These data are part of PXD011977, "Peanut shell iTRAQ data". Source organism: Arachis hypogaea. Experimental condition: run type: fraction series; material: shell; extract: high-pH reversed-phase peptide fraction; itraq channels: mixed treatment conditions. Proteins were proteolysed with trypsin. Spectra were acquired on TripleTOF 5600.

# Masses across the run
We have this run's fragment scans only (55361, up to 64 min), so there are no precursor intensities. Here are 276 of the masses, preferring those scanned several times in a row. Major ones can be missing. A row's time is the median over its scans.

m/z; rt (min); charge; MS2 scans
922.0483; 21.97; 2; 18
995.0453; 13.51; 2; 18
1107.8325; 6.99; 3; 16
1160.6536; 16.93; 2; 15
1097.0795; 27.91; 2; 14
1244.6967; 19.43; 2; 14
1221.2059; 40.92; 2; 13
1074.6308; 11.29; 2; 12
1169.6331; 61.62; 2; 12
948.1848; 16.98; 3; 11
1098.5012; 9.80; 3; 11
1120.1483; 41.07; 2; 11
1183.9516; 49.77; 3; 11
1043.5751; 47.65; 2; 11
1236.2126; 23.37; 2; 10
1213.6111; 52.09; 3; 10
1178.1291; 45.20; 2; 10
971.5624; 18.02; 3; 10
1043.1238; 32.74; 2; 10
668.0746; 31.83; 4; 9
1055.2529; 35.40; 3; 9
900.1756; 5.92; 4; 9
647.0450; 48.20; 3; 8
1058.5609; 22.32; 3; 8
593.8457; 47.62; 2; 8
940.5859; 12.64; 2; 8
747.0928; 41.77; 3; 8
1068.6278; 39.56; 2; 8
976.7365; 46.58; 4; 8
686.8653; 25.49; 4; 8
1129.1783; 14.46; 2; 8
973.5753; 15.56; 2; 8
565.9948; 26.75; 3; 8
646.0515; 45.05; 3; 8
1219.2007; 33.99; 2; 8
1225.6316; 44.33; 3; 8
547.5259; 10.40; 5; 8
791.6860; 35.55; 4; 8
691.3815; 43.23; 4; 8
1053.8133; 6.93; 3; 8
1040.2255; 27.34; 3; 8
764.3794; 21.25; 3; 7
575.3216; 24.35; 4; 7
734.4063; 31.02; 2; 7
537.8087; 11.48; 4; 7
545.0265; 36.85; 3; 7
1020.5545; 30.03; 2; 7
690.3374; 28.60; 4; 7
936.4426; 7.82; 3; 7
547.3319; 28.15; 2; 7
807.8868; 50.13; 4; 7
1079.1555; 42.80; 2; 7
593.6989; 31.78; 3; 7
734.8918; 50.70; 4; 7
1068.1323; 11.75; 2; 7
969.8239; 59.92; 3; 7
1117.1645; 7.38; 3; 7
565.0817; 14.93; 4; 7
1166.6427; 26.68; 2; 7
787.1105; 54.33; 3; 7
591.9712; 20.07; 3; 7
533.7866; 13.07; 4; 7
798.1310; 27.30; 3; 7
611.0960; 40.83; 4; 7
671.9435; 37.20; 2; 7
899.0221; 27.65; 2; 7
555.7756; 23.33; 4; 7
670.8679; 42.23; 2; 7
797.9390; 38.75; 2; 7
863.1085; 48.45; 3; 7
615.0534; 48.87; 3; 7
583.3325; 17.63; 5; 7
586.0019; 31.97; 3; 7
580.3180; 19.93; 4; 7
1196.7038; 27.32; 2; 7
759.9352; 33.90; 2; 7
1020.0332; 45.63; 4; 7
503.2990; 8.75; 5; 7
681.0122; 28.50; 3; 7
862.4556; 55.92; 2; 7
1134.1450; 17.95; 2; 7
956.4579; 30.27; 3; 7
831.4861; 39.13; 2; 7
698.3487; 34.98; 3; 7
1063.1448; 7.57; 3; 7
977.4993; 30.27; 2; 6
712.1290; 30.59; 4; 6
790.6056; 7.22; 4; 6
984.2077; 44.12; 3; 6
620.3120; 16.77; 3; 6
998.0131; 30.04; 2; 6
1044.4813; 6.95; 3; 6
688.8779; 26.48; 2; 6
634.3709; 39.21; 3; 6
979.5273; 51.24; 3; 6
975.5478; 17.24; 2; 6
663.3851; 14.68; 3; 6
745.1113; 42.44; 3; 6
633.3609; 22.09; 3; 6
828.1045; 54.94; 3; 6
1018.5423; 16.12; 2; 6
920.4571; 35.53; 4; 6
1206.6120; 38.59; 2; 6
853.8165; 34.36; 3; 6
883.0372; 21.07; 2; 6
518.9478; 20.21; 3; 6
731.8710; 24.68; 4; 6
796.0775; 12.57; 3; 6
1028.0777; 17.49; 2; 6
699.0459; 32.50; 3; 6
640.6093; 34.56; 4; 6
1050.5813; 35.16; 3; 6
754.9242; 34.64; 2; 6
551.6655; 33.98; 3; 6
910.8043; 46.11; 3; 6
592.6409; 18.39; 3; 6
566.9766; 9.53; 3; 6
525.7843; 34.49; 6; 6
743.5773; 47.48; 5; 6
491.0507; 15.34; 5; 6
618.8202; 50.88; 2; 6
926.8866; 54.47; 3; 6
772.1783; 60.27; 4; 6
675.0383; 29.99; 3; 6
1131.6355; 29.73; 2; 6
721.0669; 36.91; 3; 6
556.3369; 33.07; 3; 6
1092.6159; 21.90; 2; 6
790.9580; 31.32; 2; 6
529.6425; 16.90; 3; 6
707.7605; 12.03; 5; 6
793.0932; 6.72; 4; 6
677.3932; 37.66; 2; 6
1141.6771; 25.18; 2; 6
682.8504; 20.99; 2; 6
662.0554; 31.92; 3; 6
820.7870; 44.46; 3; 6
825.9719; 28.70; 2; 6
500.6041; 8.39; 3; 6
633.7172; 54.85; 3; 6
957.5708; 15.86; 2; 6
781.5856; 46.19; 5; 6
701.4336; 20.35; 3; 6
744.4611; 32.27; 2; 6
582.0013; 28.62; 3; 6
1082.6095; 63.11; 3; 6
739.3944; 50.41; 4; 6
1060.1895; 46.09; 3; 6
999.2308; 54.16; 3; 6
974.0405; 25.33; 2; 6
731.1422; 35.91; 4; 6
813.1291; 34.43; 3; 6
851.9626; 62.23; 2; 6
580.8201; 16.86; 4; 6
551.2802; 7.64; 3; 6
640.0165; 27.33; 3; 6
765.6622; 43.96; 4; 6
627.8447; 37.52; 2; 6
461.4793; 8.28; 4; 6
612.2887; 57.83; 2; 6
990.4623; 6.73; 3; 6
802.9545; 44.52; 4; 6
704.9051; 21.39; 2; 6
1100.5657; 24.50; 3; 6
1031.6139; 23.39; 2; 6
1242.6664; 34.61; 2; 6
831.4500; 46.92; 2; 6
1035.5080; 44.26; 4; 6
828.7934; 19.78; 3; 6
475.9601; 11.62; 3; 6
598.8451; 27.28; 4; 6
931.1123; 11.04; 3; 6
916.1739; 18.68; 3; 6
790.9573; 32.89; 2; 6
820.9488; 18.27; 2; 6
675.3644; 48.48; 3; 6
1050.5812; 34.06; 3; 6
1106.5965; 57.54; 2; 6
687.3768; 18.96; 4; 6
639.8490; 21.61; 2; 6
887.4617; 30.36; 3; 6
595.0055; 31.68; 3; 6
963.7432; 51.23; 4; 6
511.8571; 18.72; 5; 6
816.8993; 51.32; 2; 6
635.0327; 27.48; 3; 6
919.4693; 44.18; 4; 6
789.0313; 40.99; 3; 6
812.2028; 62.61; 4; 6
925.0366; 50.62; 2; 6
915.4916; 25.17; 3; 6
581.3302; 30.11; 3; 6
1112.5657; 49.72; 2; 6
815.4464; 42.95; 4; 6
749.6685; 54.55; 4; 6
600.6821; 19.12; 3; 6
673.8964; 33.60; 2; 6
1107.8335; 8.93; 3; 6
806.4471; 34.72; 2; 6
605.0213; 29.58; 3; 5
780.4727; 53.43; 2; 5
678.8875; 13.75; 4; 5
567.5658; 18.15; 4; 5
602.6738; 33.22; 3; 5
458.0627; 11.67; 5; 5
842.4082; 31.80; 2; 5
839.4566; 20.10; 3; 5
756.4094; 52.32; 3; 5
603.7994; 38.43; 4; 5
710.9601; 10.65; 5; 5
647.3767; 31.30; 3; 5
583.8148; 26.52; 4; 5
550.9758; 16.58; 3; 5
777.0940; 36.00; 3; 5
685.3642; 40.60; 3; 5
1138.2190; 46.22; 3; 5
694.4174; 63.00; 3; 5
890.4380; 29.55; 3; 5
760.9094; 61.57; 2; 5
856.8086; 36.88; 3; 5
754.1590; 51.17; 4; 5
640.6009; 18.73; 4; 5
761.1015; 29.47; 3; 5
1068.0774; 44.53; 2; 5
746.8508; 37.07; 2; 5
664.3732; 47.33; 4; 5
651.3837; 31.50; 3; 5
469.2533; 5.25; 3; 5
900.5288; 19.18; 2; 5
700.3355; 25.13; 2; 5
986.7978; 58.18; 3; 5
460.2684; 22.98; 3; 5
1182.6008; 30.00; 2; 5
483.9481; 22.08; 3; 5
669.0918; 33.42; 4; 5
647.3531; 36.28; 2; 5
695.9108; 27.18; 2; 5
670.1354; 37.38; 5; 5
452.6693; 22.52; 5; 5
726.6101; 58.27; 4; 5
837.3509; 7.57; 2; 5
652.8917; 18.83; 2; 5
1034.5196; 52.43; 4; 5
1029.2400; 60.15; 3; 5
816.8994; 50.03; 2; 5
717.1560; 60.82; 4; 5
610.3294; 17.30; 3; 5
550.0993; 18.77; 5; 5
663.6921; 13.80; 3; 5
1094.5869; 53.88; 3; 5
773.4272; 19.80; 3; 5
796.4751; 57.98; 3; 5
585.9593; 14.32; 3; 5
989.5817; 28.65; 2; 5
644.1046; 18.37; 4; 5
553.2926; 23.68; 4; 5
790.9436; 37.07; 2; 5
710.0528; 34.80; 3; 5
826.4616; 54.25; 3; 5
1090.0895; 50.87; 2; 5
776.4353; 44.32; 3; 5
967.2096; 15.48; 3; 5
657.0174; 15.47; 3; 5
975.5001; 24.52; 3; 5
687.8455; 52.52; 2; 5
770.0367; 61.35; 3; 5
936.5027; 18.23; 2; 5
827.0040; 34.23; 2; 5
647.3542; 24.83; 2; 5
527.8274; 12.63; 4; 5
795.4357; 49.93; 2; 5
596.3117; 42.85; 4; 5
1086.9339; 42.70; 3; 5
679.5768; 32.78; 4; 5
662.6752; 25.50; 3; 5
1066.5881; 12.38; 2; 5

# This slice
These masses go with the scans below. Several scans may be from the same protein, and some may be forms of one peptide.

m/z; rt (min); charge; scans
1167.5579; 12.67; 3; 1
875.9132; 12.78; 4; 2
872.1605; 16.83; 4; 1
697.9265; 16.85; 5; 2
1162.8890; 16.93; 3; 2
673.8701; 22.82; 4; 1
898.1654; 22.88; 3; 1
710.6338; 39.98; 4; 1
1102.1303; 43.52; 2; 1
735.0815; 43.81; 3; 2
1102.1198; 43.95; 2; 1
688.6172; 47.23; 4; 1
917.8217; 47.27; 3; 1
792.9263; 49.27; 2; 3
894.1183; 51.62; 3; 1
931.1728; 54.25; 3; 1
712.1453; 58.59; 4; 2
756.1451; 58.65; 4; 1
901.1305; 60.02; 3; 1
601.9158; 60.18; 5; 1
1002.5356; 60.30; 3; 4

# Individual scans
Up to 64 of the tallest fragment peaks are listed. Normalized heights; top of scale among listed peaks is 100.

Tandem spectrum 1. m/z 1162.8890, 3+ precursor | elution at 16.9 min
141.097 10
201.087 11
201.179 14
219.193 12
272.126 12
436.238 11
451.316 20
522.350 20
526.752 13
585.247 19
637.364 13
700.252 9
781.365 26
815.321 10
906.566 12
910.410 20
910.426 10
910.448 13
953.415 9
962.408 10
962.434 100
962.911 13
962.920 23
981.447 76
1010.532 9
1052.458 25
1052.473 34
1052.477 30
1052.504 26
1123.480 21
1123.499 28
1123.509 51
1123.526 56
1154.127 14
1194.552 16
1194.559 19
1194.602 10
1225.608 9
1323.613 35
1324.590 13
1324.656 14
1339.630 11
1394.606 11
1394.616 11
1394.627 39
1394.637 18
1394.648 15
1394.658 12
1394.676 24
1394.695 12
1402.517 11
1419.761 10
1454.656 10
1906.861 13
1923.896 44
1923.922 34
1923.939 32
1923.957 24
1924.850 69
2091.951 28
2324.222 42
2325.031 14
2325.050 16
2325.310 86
Likeliest peptide: (itraq8)-METDEAAAAEAPAPPSSTDN(deam)DVNMQDAK(itraq8) as its M+1 isotope (confidence 60%) or (itraq8)-METDEAAAAEAPAPPSSTDNDVN(deam)MQDAK(itraq8) as its M+1 isotope (confidence 25%) or (itraq8)-METDEAAAAEAPAPPSSTDNDVNMQ(deam)DAK(itraq8) as its M+1 isotope (confidence 5%)
Protein: Uncharacterized protein (Ahy_A07g037359, A0A445CIH8)
Fragment ions for the leading candidate:
ion	m/z
y1	451.316
y2	522.350
internal PPSSTD	585.247
b4	781.365
b5	910.410
y15 2+	962.434
b6	981.447
y6	1010.532
b7	1052.477
b8	1123.526
b9	1194.559
b10	1323.613
y9	1339.630
b11	1394.637
y10	1454.656
y15-NH3	1906.861
y15	1923.896
y17	2091.951

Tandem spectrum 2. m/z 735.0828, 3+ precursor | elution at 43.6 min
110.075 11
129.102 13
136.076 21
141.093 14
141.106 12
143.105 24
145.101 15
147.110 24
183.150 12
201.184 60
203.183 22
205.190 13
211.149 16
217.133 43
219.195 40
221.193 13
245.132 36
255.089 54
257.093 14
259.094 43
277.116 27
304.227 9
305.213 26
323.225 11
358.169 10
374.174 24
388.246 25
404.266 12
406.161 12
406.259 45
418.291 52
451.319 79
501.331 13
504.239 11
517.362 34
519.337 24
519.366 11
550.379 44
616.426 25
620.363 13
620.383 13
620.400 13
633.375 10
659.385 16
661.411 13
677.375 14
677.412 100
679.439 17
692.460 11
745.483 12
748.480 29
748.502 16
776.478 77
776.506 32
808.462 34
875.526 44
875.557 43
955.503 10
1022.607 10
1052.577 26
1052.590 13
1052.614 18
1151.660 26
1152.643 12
Likeliest peptide: (itraq8)-TITGVVFEPFEEVK(itraq8) (confidence 50%) or (itraq8)-TLTGVVFEPFEEVK(itraq8) (confidence 50%)
The sequence fits with Ile and with Leu.
Protein: Ferritin (Ahy_A07g031814, A0A445C556)
Fragment ions for the leading candidate:
ion	m/z
cleaved tag	305.213
internal FEE	406.161
b1	406.259
y1	451.319
b2-H2O	501.331
b2	519.337
y2	550.379
b3	620.400
y3-H2O	661.411
b4	677.412
y3	679.439
a5	748.480
b5	776.478
y4	808.462
b6	875.557
b7	1022.607
y6	1052.590
b8	1151.660

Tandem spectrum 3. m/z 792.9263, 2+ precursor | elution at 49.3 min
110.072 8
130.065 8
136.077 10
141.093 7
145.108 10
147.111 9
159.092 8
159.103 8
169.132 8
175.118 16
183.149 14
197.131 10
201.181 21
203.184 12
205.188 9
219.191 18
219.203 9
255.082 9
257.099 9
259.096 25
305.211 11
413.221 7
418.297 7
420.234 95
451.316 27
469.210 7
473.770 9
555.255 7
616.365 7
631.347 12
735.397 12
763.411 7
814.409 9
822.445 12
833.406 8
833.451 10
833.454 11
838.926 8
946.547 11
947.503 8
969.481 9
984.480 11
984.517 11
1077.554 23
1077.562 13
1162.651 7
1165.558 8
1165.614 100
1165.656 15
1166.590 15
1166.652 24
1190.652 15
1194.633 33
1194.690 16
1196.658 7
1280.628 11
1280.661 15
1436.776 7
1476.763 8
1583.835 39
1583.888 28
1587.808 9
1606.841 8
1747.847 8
Likeliest peptide: (itraq8)-DPVFSFWLNR (confidence 90%)
Protein: Aspartic proteinase (Ahy_B04g069480, A0A444ZCR5)
Fragment ions:
ion	m/z
imm W	159.092
y1	175.118
cleaved tag	305.211
b1	420.234
b3	616.365
y5	735.397
y7	969.481
y9	1165.614

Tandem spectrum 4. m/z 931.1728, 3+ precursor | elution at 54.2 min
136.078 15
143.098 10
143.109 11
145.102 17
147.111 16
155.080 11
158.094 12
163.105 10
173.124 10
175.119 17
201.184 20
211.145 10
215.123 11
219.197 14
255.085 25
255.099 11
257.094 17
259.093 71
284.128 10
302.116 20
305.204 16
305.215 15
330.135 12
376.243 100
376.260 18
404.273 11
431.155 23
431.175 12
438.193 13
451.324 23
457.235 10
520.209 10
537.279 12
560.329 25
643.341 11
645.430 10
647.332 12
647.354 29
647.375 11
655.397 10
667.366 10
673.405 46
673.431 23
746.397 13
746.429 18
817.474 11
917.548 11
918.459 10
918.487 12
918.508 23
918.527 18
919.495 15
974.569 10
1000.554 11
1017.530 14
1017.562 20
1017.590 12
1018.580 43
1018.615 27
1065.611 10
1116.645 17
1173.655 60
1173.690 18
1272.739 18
Likeliest peptide: (itraq8)-APSLPFTPGM(ox)EAVGVVTAVGSGLTGR (confidence 98%)
Protein: a variant or close relative of Probable quinone oxidoreductase (Ahy_A08g040710, A0A445C0E7)
Fragment ions:
ion	m/z
y1-NH3	158.094
y1	175.119
y4-NH3 2+	215.123
cleaved tag	305.215
b1	376.243
b3	560.329
a4	645.430
y7	647.354
b4-H2O	655.397
b4	673.431
y8	746.429
y9	817.474
b6	917.548
y10	918.508
y11-NH3	1000.554
y11	1017.562
b7	1018.580
y12	1116.645
y13	1173.655
y14	1272.739

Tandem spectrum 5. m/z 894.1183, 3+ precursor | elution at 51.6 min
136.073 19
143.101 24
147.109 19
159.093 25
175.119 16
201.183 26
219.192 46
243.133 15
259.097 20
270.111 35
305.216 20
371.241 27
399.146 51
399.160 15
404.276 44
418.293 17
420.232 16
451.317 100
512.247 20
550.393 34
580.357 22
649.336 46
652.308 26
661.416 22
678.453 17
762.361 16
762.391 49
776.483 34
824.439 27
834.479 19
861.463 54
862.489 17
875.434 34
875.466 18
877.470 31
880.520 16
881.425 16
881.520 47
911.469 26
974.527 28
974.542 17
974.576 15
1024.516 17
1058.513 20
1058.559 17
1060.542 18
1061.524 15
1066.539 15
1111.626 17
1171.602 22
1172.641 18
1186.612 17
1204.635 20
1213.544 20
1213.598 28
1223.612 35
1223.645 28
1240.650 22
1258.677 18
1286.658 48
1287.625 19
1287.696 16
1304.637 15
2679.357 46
Likeliest peptide: (itraq8)-DGGLDVIETYVFWN(-nh3)FHEPVR (confidence 35%)
Protein: Beta-galactosidase (Ahy_A03g016863, A0A445E4I7), if the peptide is right
Fragment ions:
ion	m/z
imm Y	136.073
imm W	159.093
y1	175.119
y3	371.241
b5	762.391
b6	861.463
y7	881.425
b7	974.542
b9-H2O	1186.612
b9	1204.635

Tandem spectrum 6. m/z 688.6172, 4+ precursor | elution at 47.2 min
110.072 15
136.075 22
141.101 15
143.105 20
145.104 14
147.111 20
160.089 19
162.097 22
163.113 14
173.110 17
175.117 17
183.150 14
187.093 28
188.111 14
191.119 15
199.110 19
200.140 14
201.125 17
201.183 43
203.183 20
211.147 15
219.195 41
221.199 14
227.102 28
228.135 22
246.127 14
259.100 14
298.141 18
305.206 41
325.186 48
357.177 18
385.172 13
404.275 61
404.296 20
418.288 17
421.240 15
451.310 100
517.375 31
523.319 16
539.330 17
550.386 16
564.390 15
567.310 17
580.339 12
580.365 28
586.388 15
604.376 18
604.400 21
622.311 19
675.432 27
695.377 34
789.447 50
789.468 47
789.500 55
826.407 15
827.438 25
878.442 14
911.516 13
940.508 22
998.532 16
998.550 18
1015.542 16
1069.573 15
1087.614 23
Likeliest peptide: (itraq8)-VLSANPEAPLNIEC(cam)LMDEK(itraq8) (confidence 90%)
Protein: Uncharacterized protein (Ahy_A07g037359, A0A445CIH8)
Fragment ions:
ion	m/z
internal PLN	325.186
internal NIE	357.177
b1	404.275
y1	451.310
b2	517.375
internal PLNIE	567.310
y2	580.365
b3-H2O	586.388
b3	604.400
internal PEAPLN	622.311
b4	675.432
y3	695.377
b5	789.468
y4	826.407
b7-NH3	998.550
b8-NH3	1069.573

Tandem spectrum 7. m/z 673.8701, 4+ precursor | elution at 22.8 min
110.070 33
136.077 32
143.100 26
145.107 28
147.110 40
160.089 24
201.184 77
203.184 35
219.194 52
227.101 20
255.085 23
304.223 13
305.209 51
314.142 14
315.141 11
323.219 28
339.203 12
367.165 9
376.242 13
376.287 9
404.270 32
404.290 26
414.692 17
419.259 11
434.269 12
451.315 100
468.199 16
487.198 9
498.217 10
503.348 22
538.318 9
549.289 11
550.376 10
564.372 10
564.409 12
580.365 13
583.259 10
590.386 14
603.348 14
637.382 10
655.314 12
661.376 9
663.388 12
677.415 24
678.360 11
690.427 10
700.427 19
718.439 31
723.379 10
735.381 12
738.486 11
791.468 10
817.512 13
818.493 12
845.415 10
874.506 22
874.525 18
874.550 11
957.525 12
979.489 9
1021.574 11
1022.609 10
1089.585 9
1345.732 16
Likeliest peptide: (itraq8)-VVSQVGFPESATPVAQNPEK(itraq8) (confidence 90%)
Protein: Nudix hydrolase domain-containing protein (Ahy_A03g011473, A0A445DQU1)
Fragment ions:
ion	m/z
a1	376.287
y1	451.315
b2	503.348
y2	580.365
b3	590.386
y3	677.415
b4-H2O	700.427
b4	718.439
y4	791.468
b5	817.512
b6	874.525

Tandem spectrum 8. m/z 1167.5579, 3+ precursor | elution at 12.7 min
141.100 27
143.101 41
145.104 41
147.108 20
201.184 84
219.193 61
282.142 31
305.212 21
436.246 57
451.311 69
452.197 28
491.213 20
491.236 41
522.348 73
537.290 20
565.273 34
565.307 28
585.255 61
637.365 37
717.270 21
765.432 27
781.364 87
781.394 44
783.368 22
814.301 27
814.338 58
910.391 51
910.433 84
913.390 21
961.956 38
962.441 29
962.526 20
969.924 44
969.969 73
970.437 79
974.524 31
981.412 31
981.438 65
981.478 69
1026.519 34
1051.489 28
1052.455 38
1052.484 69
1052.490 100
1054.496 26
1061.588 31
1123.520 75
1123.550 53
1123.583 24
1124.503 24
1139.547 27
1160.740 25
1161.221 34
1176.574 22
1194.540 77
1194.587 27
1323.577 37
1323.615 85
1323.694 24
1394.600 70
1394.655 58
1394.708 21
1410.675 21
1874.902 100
Likeliest peptide: (itraq8)-METDEAAAAEAPAPPSSTDNDVNM(ox)QDAK(itraq8) (confidence 90%)
Protein: Uncharacterized protein (Ahy_A07g037359, A0A445CIH8)
Fragment ions:
ion	m/z
internal PPS	282.142
cleaved tag	305.212
b1	436.246
y1	451.311
y2	522.348
a2	537.290
y3	637.365
y4	765.432
b4	781.364
b5	910.391
y15 2+	969.969
b6	981.438
y6	1026.519
b7	1052.490
y7-CH4SO	1061.588
b8	1123.520
b9-H2O	1176.574
b9	1194.540
b10	1323.615
b11	1394.655

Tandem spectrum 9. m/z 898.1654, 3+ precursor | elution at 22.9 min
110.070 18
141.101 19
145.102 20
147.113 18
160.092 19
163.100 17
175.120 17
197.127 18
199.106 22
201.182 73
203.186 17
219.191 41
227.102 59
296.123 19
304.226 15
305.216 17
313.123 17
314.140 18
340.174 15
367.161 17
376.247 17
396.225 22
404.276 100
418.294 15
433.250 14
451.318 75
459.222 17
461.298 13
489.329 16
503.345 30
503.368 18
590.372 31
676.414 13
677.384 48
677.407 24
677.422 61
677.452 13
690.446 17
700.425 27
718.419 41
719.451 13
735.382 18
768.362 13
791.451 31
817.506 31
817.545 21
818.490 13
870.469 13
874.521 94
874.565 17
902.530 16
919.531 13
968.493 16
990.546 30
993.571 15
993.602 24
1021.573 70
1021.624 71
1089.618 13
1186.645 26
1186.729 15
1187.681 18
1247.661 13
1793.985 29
Same neutral mass as scan 7, in a different charge state and at about the same time. Recurring here: scan 7's b2, b3, b5, b6, y1, y3 and y4.
Likeliest peptide: (itraq8)-VVSQVGFPESATPVAQNPEK(itraq8) (confidence 99%)
Protein: Nudix hydrolase domain-containing protein (Ahy_A03g011473, A0A445DQU1)
Fragment ions:
ion	m/z
y4 2+	396.225
b1	404.276
y1	451.318
b2	503.345
b3	590.372
y3	677.407
b4-H2O	700.425
y4	791.451
b5	817.506
b6	874.521
y5	919.531
y6	990.546
a7	993.602
b7	1021.573
y7	1089.618
y8	1186.645
b9	1247.661

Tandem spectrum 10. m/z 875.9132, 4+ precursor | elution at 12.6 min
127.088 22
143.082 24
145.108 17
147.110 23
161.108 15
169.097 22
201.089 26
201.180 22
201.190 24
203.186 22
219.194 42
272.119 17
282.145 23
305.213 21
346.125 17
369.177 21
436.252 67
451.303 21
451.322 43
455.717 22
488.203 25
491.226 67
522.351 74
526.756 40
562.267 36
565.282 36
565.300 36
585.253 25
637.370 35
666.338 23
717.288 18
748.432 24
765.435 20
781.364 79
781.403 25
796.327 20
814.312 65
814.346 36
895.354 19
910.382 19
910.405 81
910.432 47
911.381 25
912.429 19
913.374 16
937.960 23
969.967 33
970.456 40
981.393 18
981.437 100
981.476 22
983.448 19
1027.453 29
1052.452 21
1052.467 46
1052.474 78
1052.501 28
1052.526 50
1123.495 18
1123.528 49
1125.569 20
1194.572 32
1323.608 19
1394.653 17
Same neutral mass as scan 8, in a different charge state and at about the same time. Shared peaks include that scan's b8, b10, b11, y1, y2, y3, y4 and y15 2+.
Likeliest peptide: (itraq8)-METDEAAAAEAPAPPSSTDNDVNM(ox)QDAK(itraq8) (confidence 99%)
Protein: Uncharacterized protein (Ahy_A07g037359, A0A445CIH8)
Fragment ions:
ion	m/z
internal PPS	282.145
internal ETD	346.125
b1	436.252
y1	451.322
y2	522.351
b2	565.300
y3	637.370
b3	666.338
y4	765.435
b4	781.364
b5	910.405
y14-H2O 2+	912.429
y15 2+	969.967
b6	981.437
b7	1052.474
b8	1123.528
y7	1125.569
b9	1194.572
b10	1323.608
b11	1394.653

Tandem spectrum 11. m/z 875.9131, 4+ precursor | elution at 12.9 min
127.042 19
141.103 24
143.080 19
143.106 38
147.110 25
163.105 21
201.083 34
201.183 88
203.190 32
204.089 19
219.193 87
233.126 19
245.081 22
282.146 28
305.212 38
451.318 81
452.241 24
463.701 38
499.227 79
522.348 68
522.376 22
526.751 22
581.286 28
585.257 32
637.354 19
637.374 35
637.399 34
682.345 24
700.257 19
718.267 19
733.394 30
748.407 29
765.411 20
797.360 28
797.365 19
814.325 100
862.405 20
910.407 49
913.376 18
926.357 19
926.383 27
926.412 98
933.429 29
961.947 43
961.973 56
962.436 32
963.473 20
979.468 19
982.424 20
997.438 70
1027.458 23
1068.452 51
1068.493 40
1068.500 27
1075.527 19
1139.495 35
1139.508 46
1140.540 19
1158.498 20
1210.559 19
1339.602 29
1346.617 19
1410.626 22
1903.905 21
The same precursor as scan 10 and at about the same time. A modification may sit on another residue here, which would move the fragments between the two sites. Shared peaks include scan 10's y1, y2 and y3.
Likeliest peptide: (itraq8)-M(ox)ETDEAAAAEAPAPPSSTDNDVNMQDAK(itraq8) (confidence 99%)
Protein: Uncharacterized protein (Ahy_A07g037359, A0A445CIH8)
Fragment ions:
ion	m/z
cleaved tag	305.212
y1	451.318
b1	452.241
y2	522.348
b2	581.286
y3	637.374
b3	682.345
y4-NH3	748.407
b4	797.365
b5-CH4SO	862.405
b5	926.412
y15 2+	961.947
b6	997.438
b7	1068.493
b8	1139.508
b9	1210.559
b10	1339.602
b11	1410.626

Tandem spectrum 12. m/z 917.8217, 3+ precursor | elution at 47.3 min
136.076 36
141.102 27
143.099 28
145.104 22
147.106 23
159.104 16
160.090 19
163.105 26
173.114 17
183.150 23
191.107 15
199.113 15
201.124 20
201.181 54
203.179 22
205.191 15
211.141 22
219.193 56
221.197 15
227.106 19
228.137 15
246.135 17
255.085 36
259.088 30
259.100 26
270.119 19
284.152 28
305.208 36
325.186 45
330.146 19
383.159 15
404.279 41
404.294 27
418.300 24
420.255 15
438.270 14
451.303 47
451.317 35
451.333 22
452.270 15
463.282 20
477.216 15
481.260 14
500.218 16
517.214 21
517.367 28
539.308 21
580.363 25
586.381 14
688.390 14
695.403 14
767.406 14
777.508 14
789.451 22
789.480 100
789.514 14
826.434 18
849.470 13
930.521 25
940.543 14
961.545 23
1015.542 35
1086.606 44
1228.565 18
The same neutral mass as scan 6, in a different charge state and at about the same time. Shared peaks include scan 6's b1, b2, b5, y1 and y2.
Likeliest peptide: (itraq8)-VLSANPEAPLNIEC(cam)LMDEK(itraq8) (confidence 90%)
Protein: Uncharacterized protein (Ahy_A07g037359, A0A445CIH8)
Fragment ions:
ion	m/z
internal PLN	325.186
b1	404.279
internal PLNI	438.270
y1	451.317
b2	517.367
y2	580.363
b3-H2O	586.381
b5	789.480
y4	826.434
b8	1086.606
y7	1228.565

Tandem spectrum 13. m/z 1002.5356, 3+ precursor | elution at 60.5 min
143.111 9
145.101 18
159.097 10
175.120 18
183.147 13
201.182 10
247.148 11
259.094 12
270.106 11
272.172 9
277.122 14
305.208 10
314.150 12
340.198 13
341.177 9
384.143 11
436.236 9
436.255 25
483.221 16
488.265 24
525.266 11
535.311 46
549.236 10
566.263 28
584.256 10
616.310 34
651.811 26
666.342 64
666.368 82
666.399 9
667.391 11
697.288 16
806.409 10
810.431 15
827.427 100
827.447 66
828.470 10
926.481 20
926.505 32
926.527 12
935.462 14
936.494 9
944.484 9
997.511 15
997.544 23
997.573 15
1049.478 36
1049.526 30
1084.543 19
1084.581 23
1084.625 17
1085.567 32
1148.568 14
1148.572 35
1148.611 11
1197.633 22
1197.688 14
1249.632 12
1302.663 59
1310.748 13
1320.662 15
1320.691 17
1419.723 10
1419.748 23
Likeliest peptide: (itraq8)-MVMPGDNVTAVFELISAVPLEQGQR (confidence 99%)
Protein: Elongation factor Tu (Ahy_B06g080075, A0A444YGW9)
Fragment ions:
ion	m/z
y1	175.120
internal FE	277.122
b1	436.255
internal PGDNV	483.221
y4	488.265
internal PLEQG	525.266
b2	535.311
b3	666.368
y7	827.427
y8	926.505
b6	935.462
y9	997.544
b7	1049.526
y10	1084.581
b8	1148.572
b9	1249.632
b10-H2O	1302.663
y12	1310.748
b10	1320.662
b11	1419.723

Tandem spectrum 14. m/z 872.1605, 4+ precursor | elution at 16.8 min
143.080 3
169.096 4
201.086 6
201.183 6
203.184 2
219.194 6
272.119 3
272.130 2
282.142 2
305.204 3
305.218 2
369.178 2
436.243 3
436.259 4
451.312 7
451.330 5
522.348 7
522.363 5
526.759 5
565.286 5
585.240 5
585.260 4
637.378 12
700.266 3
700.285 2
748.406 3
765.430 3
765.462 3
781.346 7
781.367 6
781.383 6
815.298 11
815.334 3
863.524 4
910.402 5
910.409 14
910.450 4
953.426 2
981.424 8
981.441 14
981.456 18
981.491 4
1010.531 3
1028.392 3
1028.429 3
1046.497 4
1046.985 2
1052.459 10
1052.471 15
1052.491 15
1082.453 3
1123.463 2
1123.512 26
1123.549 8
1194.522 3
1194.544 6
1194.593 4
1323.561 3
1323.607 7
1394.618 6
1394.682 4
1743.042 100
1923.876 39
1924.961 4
Likeliest peptide: (itraq8)-METDEAAAAEAPAPPSSTDN(deam)DVNMQDAK(itraq8) (confidence 45%) or (itraq8)-METDEAAAAEAPAPPSSTDNDVNMQDAK(itraq8) as its M+1 isotope (confidence 35%) or (itraq8)-METDEAAAAEAPAPPSSTDNDVN(deam)MQDAK(itraq8) (confidence 5%)
Protein: Uncharacterized protein (Ahy_A07g037359, A0A445CIH8)
Fragment ions for the leading candidate:
ion	m/z
internal PPS	282.142
b1	436.259
y1	451.312
y2	522.348
b2	565.286
y3	637.378
y4-NH3	748.406
y4	765.430
b4	781.367
b5	910.409
y15-H2O 2+	953.426
b6	981.456
y6	1010.531
y17 2+	1046.497
b7	1052.491
b8	1123.512
b9	1194.544
b10	1323.607
b11	1394.618
y15	1923.876

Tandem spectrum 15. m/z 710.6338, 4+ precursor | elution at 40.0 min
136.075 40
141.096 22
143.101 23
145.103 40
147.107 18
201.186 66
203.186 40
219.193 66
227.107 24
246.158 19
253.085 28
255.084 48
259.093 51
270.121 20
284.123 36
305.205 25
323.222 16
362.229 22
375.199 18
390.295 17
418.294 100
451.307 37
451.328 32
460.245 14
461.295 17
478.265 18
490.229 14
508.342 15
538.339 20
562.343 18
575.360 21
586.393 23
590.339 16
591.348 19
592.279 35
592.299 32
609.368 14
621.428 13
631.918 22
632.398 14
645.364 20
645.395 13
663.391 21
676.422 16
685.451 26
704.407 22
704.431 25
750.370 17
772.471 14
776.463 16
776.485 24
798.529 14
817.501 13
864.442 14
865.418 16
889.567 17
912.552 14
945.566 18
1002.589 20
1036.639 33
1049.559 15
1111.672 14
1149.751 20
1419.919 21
Likeliest peptide: (itraq8)-IK(itraq8)GELIPEGLTSENFLDEAR (confidence 90%)
Protein: BED-type domain-containing protein (Ahy_A01g000316, A0A445EJV5)
Fragment ions:
ion	m/z
y2	246.158
y3	375.199
a1	390.295
b1	418.294
y4	490.229
b6 2+	631.918
y6	750.370
b5	1149.751

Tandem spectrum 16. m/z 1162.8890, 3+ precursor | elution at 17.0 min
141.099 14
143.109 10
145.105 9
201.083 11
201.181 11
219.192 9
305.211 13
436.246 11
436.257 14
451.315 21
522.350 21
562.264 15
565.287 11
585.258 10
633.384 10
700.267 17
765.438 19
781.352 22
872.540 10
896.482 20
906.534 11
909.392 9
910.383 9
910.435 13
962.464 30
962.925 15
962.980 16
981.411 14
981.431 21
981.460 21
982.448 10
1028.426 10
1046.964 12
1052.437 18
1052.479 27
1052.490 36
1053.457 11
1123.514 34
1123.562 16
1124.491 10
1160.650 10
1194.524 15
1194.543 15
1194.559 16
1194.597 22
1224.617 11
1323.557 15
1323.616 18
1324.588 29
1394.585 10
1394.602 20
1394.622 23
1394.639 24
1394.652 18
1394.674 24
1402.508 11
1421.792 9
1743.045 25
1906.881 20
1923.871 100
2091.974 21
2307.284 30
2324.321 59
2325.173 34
Likeliest peptide: (itraq8)-METDEAAAAEAPAPPSSTDN(deam)DVNMQDAK(itraq8) as its M+1 isotope (confidence 45%) or (itraq8)-METDEAAAAEAPAPPSSTDNDVNMQDAK(itraq8) as its M+2 isotope (confidence 40%)
The extra dalton could be deamidation or an isotope peak.
Protein: Uncharacterized protein (Ahy_A07g037359, A0A445CIH8)
Fragment ions for the leading candidate:
ion	m/z
cleaved tag	305.211
b1	436.257
y1	451.315
y2	522.350
b2	565.287
y4	765.438
y5	896.482
y15 2+	962.464
b6	981.460
b7	1052.490
b8	1123.514
b9	1194.559
y8	1224.617
b10	1323.616
b11	1394.639
y15-NH3	1906.881
y15	1923.871
y17	2091.974

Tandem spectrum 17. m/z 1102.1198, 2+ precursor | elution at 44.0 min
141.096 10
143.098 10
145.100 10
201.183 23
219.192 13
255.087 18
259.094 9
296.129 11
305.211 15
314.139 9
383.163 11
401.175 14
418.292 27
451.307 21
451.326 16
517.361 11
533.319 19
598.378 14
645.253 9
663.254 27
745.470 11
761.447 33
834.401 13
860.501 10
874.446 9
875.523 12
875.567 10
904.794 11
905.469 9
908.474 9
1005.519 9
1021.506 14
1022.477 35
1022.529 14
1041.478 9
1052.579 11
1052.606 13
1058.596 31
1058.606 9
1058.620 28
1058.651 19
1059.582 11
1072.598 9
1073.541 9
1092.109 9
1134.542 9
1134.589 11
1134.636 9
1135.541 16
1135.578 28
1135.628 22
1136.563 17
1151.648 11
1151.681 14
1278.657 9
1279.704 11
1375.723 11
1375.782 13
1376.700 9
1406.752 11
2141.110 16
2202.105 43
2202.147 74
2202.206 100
Likeliest peptide: (itraq8)-TITGVVFEPFEEVK(itraq8) (confidence 30%) or (itraq8)-TLTGVVFEPFEEVK(itraq8) (confidence 30%)
The sequence fits with Ile and with Leu.
Protein: Ferritin (Ahy_A07g031814, A0A445C556), if the peptide is right
Fragment ions for the leading candidate:
ion	m/z
cleaved tag	305.211
y1	451.326
b6	875.567
y6	1052.606
b8	1151.648
Another precursor seems to contribute: (itraq8)-LDATSNDIPSESFDVQGYPTVYFK(itraq8) (3+), giving y3 761.447, b7 1021.506, y6 1058.620, b8 1134.589

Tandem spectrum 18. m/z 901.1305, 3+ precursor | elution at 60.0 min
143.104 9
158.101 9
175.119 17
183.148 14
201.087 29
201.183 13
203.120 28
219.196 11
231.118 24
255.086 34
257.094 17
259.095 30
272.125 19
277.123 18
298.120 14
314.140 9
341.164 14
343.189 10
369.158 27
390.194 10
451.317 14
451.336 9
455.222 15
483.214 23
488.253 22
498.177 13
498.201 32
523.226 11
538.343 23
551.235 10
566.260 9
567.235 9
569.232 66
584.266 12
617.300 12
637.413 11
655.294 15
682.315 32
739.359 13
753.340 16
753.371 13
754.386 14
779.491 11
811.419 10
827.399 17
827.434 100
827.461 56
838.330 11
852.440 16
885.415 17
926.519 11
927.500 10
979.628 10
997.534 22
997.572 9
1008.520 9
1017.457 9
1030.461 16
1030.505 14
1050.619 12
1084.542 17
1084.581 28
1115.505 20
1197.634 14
Compared with scan 13, this peptide measures about 304.22 Da lighter. Shared peaks include scan 13's y1, y4, y7, y8, y9 and y10. Shifted by that mass: that scan's b11 to 1115.505.
Likeliest peptide: MVMPGDNVTAVFELISAVPLEQGQR (confidence 90%)
Protein: Elongation factor Tu (Ahy_B06g080075, A0A444YGW9)
Fragment ions:
ion	m/z
y1	175.119
a2	203.120
b2	231.118
y4	488.253
internal PGDNVT	584.266
y5	617.300
y7	827.434
y8	926.519
y9	997.534
y10	1084.581
b11	1115.505

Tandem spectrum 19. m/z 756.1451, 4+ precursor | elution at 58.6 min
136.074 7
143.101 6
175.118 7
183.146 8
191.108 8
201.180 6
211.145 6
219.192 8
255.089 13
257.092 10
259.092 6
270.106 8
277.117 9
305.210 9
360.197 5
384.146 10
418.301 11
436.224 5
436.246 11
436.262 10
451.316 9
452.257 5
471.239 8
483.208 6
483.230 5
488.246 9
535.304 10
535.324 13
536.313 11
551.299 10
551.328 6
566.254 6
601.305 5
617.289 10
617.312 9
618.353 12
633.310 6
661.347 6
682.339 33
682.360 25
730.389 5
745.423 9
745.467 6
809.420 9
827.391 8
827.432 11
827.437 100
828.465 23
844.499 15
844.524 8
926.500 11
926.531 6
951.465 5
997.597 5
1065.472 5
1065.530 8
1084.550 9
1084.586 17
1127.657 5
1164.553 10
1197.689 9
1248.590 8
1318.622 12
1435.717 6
Compared with scan 13, the neutral mass is about 15.97 Da heavier. The peaks in common include scan 13's b1, b2, y1, y7, y8 and y10. Shifted by that mass: scan 13's b8 to 1164.553, b11 to 1435.717.
Likeliest peptide: (itraq8)-MVM(ox)PGDNVTAVFELISAVPLEQGQR (confidence 98%)
Protein: Elongation factor Tu (Ahy_B06g080075, A0A444YGW9)
Fragment ions:
ion	m/z
y1	175.118
internal PGD	270.106
cleaved tag	305.210
y3	360.197
b1	436.246
y4-NH3	471.239
b2	535.324
y5	617.289
b3-CH4SO	618.353
b3	682.360
y6	730.389
y7-H2O	809.420
y7	827.437
y8	926.500
b6	951.465
y10	1084.586
b8	1164.553
b9-NH3	1248.590
b10-H2O	1318.622
b11	1435.717

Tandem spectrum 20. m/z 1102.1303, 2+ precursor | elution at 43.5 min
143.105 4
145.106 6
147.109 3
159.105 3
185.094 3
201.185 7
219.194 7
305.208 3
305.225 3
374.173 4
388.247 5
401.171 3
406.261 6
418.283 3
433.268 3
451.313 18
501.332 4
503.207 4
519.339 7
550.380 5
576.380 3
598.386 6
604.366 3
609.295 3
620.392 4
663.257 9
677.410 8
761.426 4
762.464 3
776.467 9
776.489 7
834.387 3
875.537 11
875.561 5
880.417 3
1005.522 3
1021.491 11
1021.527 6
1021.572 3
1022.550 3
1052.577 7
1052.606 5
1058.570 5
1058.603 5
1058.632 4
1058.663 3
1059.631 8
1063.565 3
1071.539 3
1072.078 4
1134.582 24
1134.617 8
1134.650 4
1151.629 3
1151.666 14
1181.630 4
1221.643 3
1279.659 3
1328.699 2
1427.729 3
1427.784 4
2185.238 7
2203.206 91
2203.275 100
Likeliest peptide: (itraq8)-TITGVVFEPFEEVK(itraq8) (confidence 50%) or (itraq8)-TLTGVVFEPFEEVK(itraq8) (confidence 50%)
The sequence fits with Ile and with Leu.
Protein: Ferritin (Ahy_A07g031814, A0A445C556)
Fragment ions for the leading candidate:
ion	m/z
b1	406.261
y1	451.313
b2-H2O	501.332
b2	519.339
y2	550.380
b3	620.392
b4	677.410
b5	776.489
b6	875.561
y6	1052.606
b8	1151.666
y7	1181.630
y8	1328.699
y9	1427.784

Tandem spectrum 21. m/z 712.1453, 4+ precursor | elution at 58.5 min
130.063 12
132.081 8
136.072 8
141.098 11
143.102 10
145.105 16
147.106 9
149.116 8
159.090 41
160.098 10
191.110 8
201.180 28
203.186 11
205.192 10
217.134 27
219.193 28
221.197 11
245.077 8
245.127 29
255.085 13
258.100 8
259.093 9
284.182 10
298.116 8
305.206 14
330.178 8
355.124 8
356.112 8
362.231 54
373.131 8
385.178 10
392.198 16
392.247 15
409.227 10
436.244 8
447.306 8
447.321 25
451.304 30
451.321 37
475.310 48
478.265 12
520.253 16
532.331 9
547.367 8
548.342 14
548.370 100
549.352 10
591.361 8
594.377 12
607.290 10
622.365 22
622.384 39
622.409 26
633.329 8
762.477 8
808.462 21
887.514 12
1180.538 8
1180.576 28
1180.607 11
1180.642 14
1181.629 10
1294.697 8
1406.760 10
Likeliest peptide: (itraq8)-GIFWQEDIIPFFQSATLPK(itraq8) (confidence 90%)
Protein: UDP-arabinopyranose mutase (Ahy_A05g024137, A0A445D5H5)
Fragment ions:
ion	m/z
imm W	159.090
b1	362.231
internal PFF	392.198
a2	447.321
y1	451.321
b2	475.310
internal PFFQ	520.253
y2	548.370
b3	622.384
b4	808.462
b7	1180.607
b9	1406.760

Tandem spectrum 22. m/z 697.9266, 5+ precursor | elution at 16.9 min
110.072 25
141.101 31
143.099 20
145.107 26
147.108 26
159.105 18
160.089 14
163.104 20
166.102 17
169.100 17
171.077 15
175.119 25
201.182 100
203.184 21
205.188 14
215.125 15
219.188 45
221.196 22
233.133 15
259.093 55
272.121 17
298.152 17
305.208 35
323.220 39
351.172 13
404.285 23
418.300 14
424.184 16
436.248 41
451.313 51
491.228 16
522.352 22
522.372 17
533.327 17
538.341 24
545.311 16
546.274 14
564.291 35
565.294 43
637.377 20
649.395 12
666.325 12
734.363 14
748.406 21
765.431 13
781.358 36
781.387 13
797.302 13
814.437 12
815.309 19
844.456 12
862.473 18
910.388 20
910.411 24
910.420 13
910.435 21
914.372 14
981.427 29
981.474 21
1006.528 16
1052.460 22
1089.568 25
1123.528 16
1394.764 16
Likeliest peptide: (itraq8)-METDEAAAAEAPAPPSSTDNDVNMQDAK(itraq8) as its M+1 isotope (confidence 40%) or (itraq8)-METDEAAAAEAPAPPSSTDN(deam)DVNMQDAK(itraq8) (confidence 25%) or (itraq8)-METDEAAAAEAPAPPSSTDNDVN(deam)MQDAK(itraq8) (confidence 20%)
The extra dalton could be deamidation or an isotope peak.
Protein: Uncharacterized protein (Ahy_A07g037359, A0A445CIH8)
Fragment ions for the leading candidate:
ion	m/z
cleaved tag	305.208
b1	436.248
y1	451.313
y2	522.352
b2	565.294
y3	637.377
b3	666.325
y4-NH3	748.406
y4	765.431
b4	781.358
b5	910.411
b6	981.427
b7	1052.460
b8	1123.528

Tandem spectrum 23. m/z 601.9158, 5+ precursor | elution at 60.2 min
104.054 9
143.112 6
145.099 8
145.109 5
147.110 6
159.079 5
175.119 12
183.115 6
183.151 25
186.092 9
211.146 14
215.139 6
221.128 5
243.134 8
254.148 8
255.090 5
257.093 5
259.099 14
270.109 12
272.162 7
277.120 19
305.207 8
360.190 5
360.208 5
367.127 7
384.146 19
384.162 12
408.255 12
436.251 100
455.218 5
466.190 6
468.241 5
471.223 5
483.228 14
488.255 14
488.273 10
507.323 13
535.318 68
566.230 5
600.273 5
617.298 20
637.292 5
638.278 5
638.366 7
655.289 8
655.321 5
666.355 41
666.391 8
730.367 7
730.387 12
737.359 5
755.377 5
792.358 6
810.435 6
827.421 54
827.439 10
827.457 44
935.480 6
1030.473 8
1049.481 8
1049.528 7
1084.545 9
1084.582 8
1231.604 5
The same neutral mass as scan 13, at another charge and at about the same time. The peaks in common include that scan's b1, b2, b3, b6, y1, y4, y7 and y10.
Likeliest peptide: (itraq8)-MVMPGDNVTAVFELISAVPLEQGQR (confidence 90%)
Protein: Elongation factor Tu (Ahy_B06g080075, A0A444YGW9)
Fragment ions:
ion	m/z
imm M	104.054
y1	175.119
internal PL-CO	183.151
internal PL	211.146
internal EL-CO	215.139
internal EL	243.134
internal VTA-H2O	254.148
internal PGD	270.109
internal VTA	272.162
internal FE	277.120
a1	408.255
b1	436.251
internal PLEQ	468.241
y4-NH3	471.223
y4	488.255
a2	507.323
b2	535.318
y5-NH3	600.273
y5	617.298
a3	638.366
b3	666.355
y6	730.387
y7	827.439
b6	935.480
y10	1084.582
b9-H2O	1231.604

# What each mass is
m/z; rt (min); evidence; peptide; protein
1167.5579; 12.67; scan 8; (itraq8)-METDEAAAAEAPAPPSSTDNDVNM(ox)QDAK(itraq8); Uncharacterized protein (A0A445CIH8)
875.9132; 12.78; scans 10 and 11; (itraq8)-M(ox)ETDEAAAAEAPAPPSSTDNDVNMQDAK(itraq8); Uncharacterized protein (A0A445CIH8)
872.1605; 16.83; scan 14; (itraq8)-METDEAAAAEAPAPPSSTDN(deam)DVNMQDAK(itraq8) (modification uncertain); Uncharacterized protein (A0A445CIH8)
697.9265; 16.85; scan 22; (itraq8)-METDEAAAAEAPAPPSSTDNDVNMQDAK(itraq8) as its M+1 isotope (uncertain); Uncharacterized protein (A0A445CIH8)
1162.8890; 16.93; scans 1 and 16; (itraq8)-METDEAAAAEAPAPPSSTDN(deam)DVNMQDAK(itraq8) as its M+1 isotope (uncertain); Uncharacterized protein (A0A445CIH8)
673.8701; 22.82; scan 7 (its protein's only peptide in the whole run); (itraq8)-VVSQVGFPESATPVAQNPEK(itraq8); Nudix hydrolase domain-containing protein (A0A445DQU1) (rests on one peptide)
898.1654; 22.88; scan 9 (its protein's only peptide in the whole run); (itraq8)-VVSQVGFPESATPVAQNPEK(itraq8); Nudix hydrolase domain-containing protein (A0A445DQU1) (rests on one peptide)
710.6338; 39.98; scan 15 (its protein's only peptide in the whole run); (itraq8)-IK(itraq8)GELIPEGLTSENFLDEAR; BED-type domain-containing protein (A0A445EJV5) (rests on one peptide)
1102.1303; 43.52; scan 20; (itraq8)-TITGVVFEPFEEVK(itraq8) (I or L uncertain); Ferritin (A0A445C556)
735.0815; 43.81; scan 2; (itraq8)-TITGVVFEPFEEVK(itraq8) (I or L uncertain); Ferritin (A0A445C556)
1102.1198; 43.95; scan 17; (itraq8)-TITGVVFEPFEEVK(itraq8) (only a guess); Ferritin (A0A445C556), if the peptide is right
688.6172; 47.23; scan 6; (itraq8)-VLSANPEAPLNIEC(cam)LMDEK(itraq8); Uncharacterized protein (A0A445CIH8)
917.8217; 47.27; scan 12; (itraq8)-VLSANPEAPLNIEC(cam)LMDEK(itraq8); Uncharacterized protein (A0A445CIH8)
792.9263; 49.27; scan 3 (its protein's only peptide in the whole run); (itraq8)-DPVFSFWLNR; Aspartic proteinase (A0A444ZCR5) (rests on one peptide)
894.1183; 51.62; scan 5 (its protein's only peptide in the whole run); (itraq8)-DGGLDVIETYVFWN(-nh3)FHEPVR (only a guess); Beta-galactosidase (A0A445E4I7), if the peptide is right (rests on one peptide)
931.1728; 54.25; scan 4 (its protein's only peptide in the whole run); (itraq8)-APSLPFTPGM(ox)EAVGVVTAVGSGLTGR; a variant or close relative of Probable quinone oxidoreductase (A0A445C0E7) (rests on one peptide)
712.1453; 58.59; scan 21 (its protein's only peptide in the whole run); (itraq8)-GIFWQEDIIPFFQSATLPK(itraq8); UDP-arabinopyranose mutase (A0A445D5H5) (rests on one peptide)
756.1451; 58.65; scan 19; (itraq8)-MVM(ox)PGDNVTAVFELISAVPLEQGQR; Elongation factor Tu (A0A444YGW9)
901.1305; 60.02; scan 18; MVMPGDNVTAVFELISAVPLEQGQR; Elongation factor Tu (A0A444YGW9)
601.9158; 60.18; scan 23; (itraq8)-MVMPGDNVTAVFELISAVPLEQGQR; Elongation factor Tu (A0A444YGW9)
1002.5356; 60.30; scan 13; (itraq8)-MVMPGDNVTAVFELISAVPLEQGQR; Elongation factor Tu (A0A444YGW9)

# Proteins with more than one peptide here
- Scans 1, 6, 8, 10, 11, 12, 14, 16 and 22: 2 peptides of Uncharacterized protein (Ahy_A07g037359, A0A445CIH8). These scans cover residues 274-292 and 520-547 of its 1769 residues.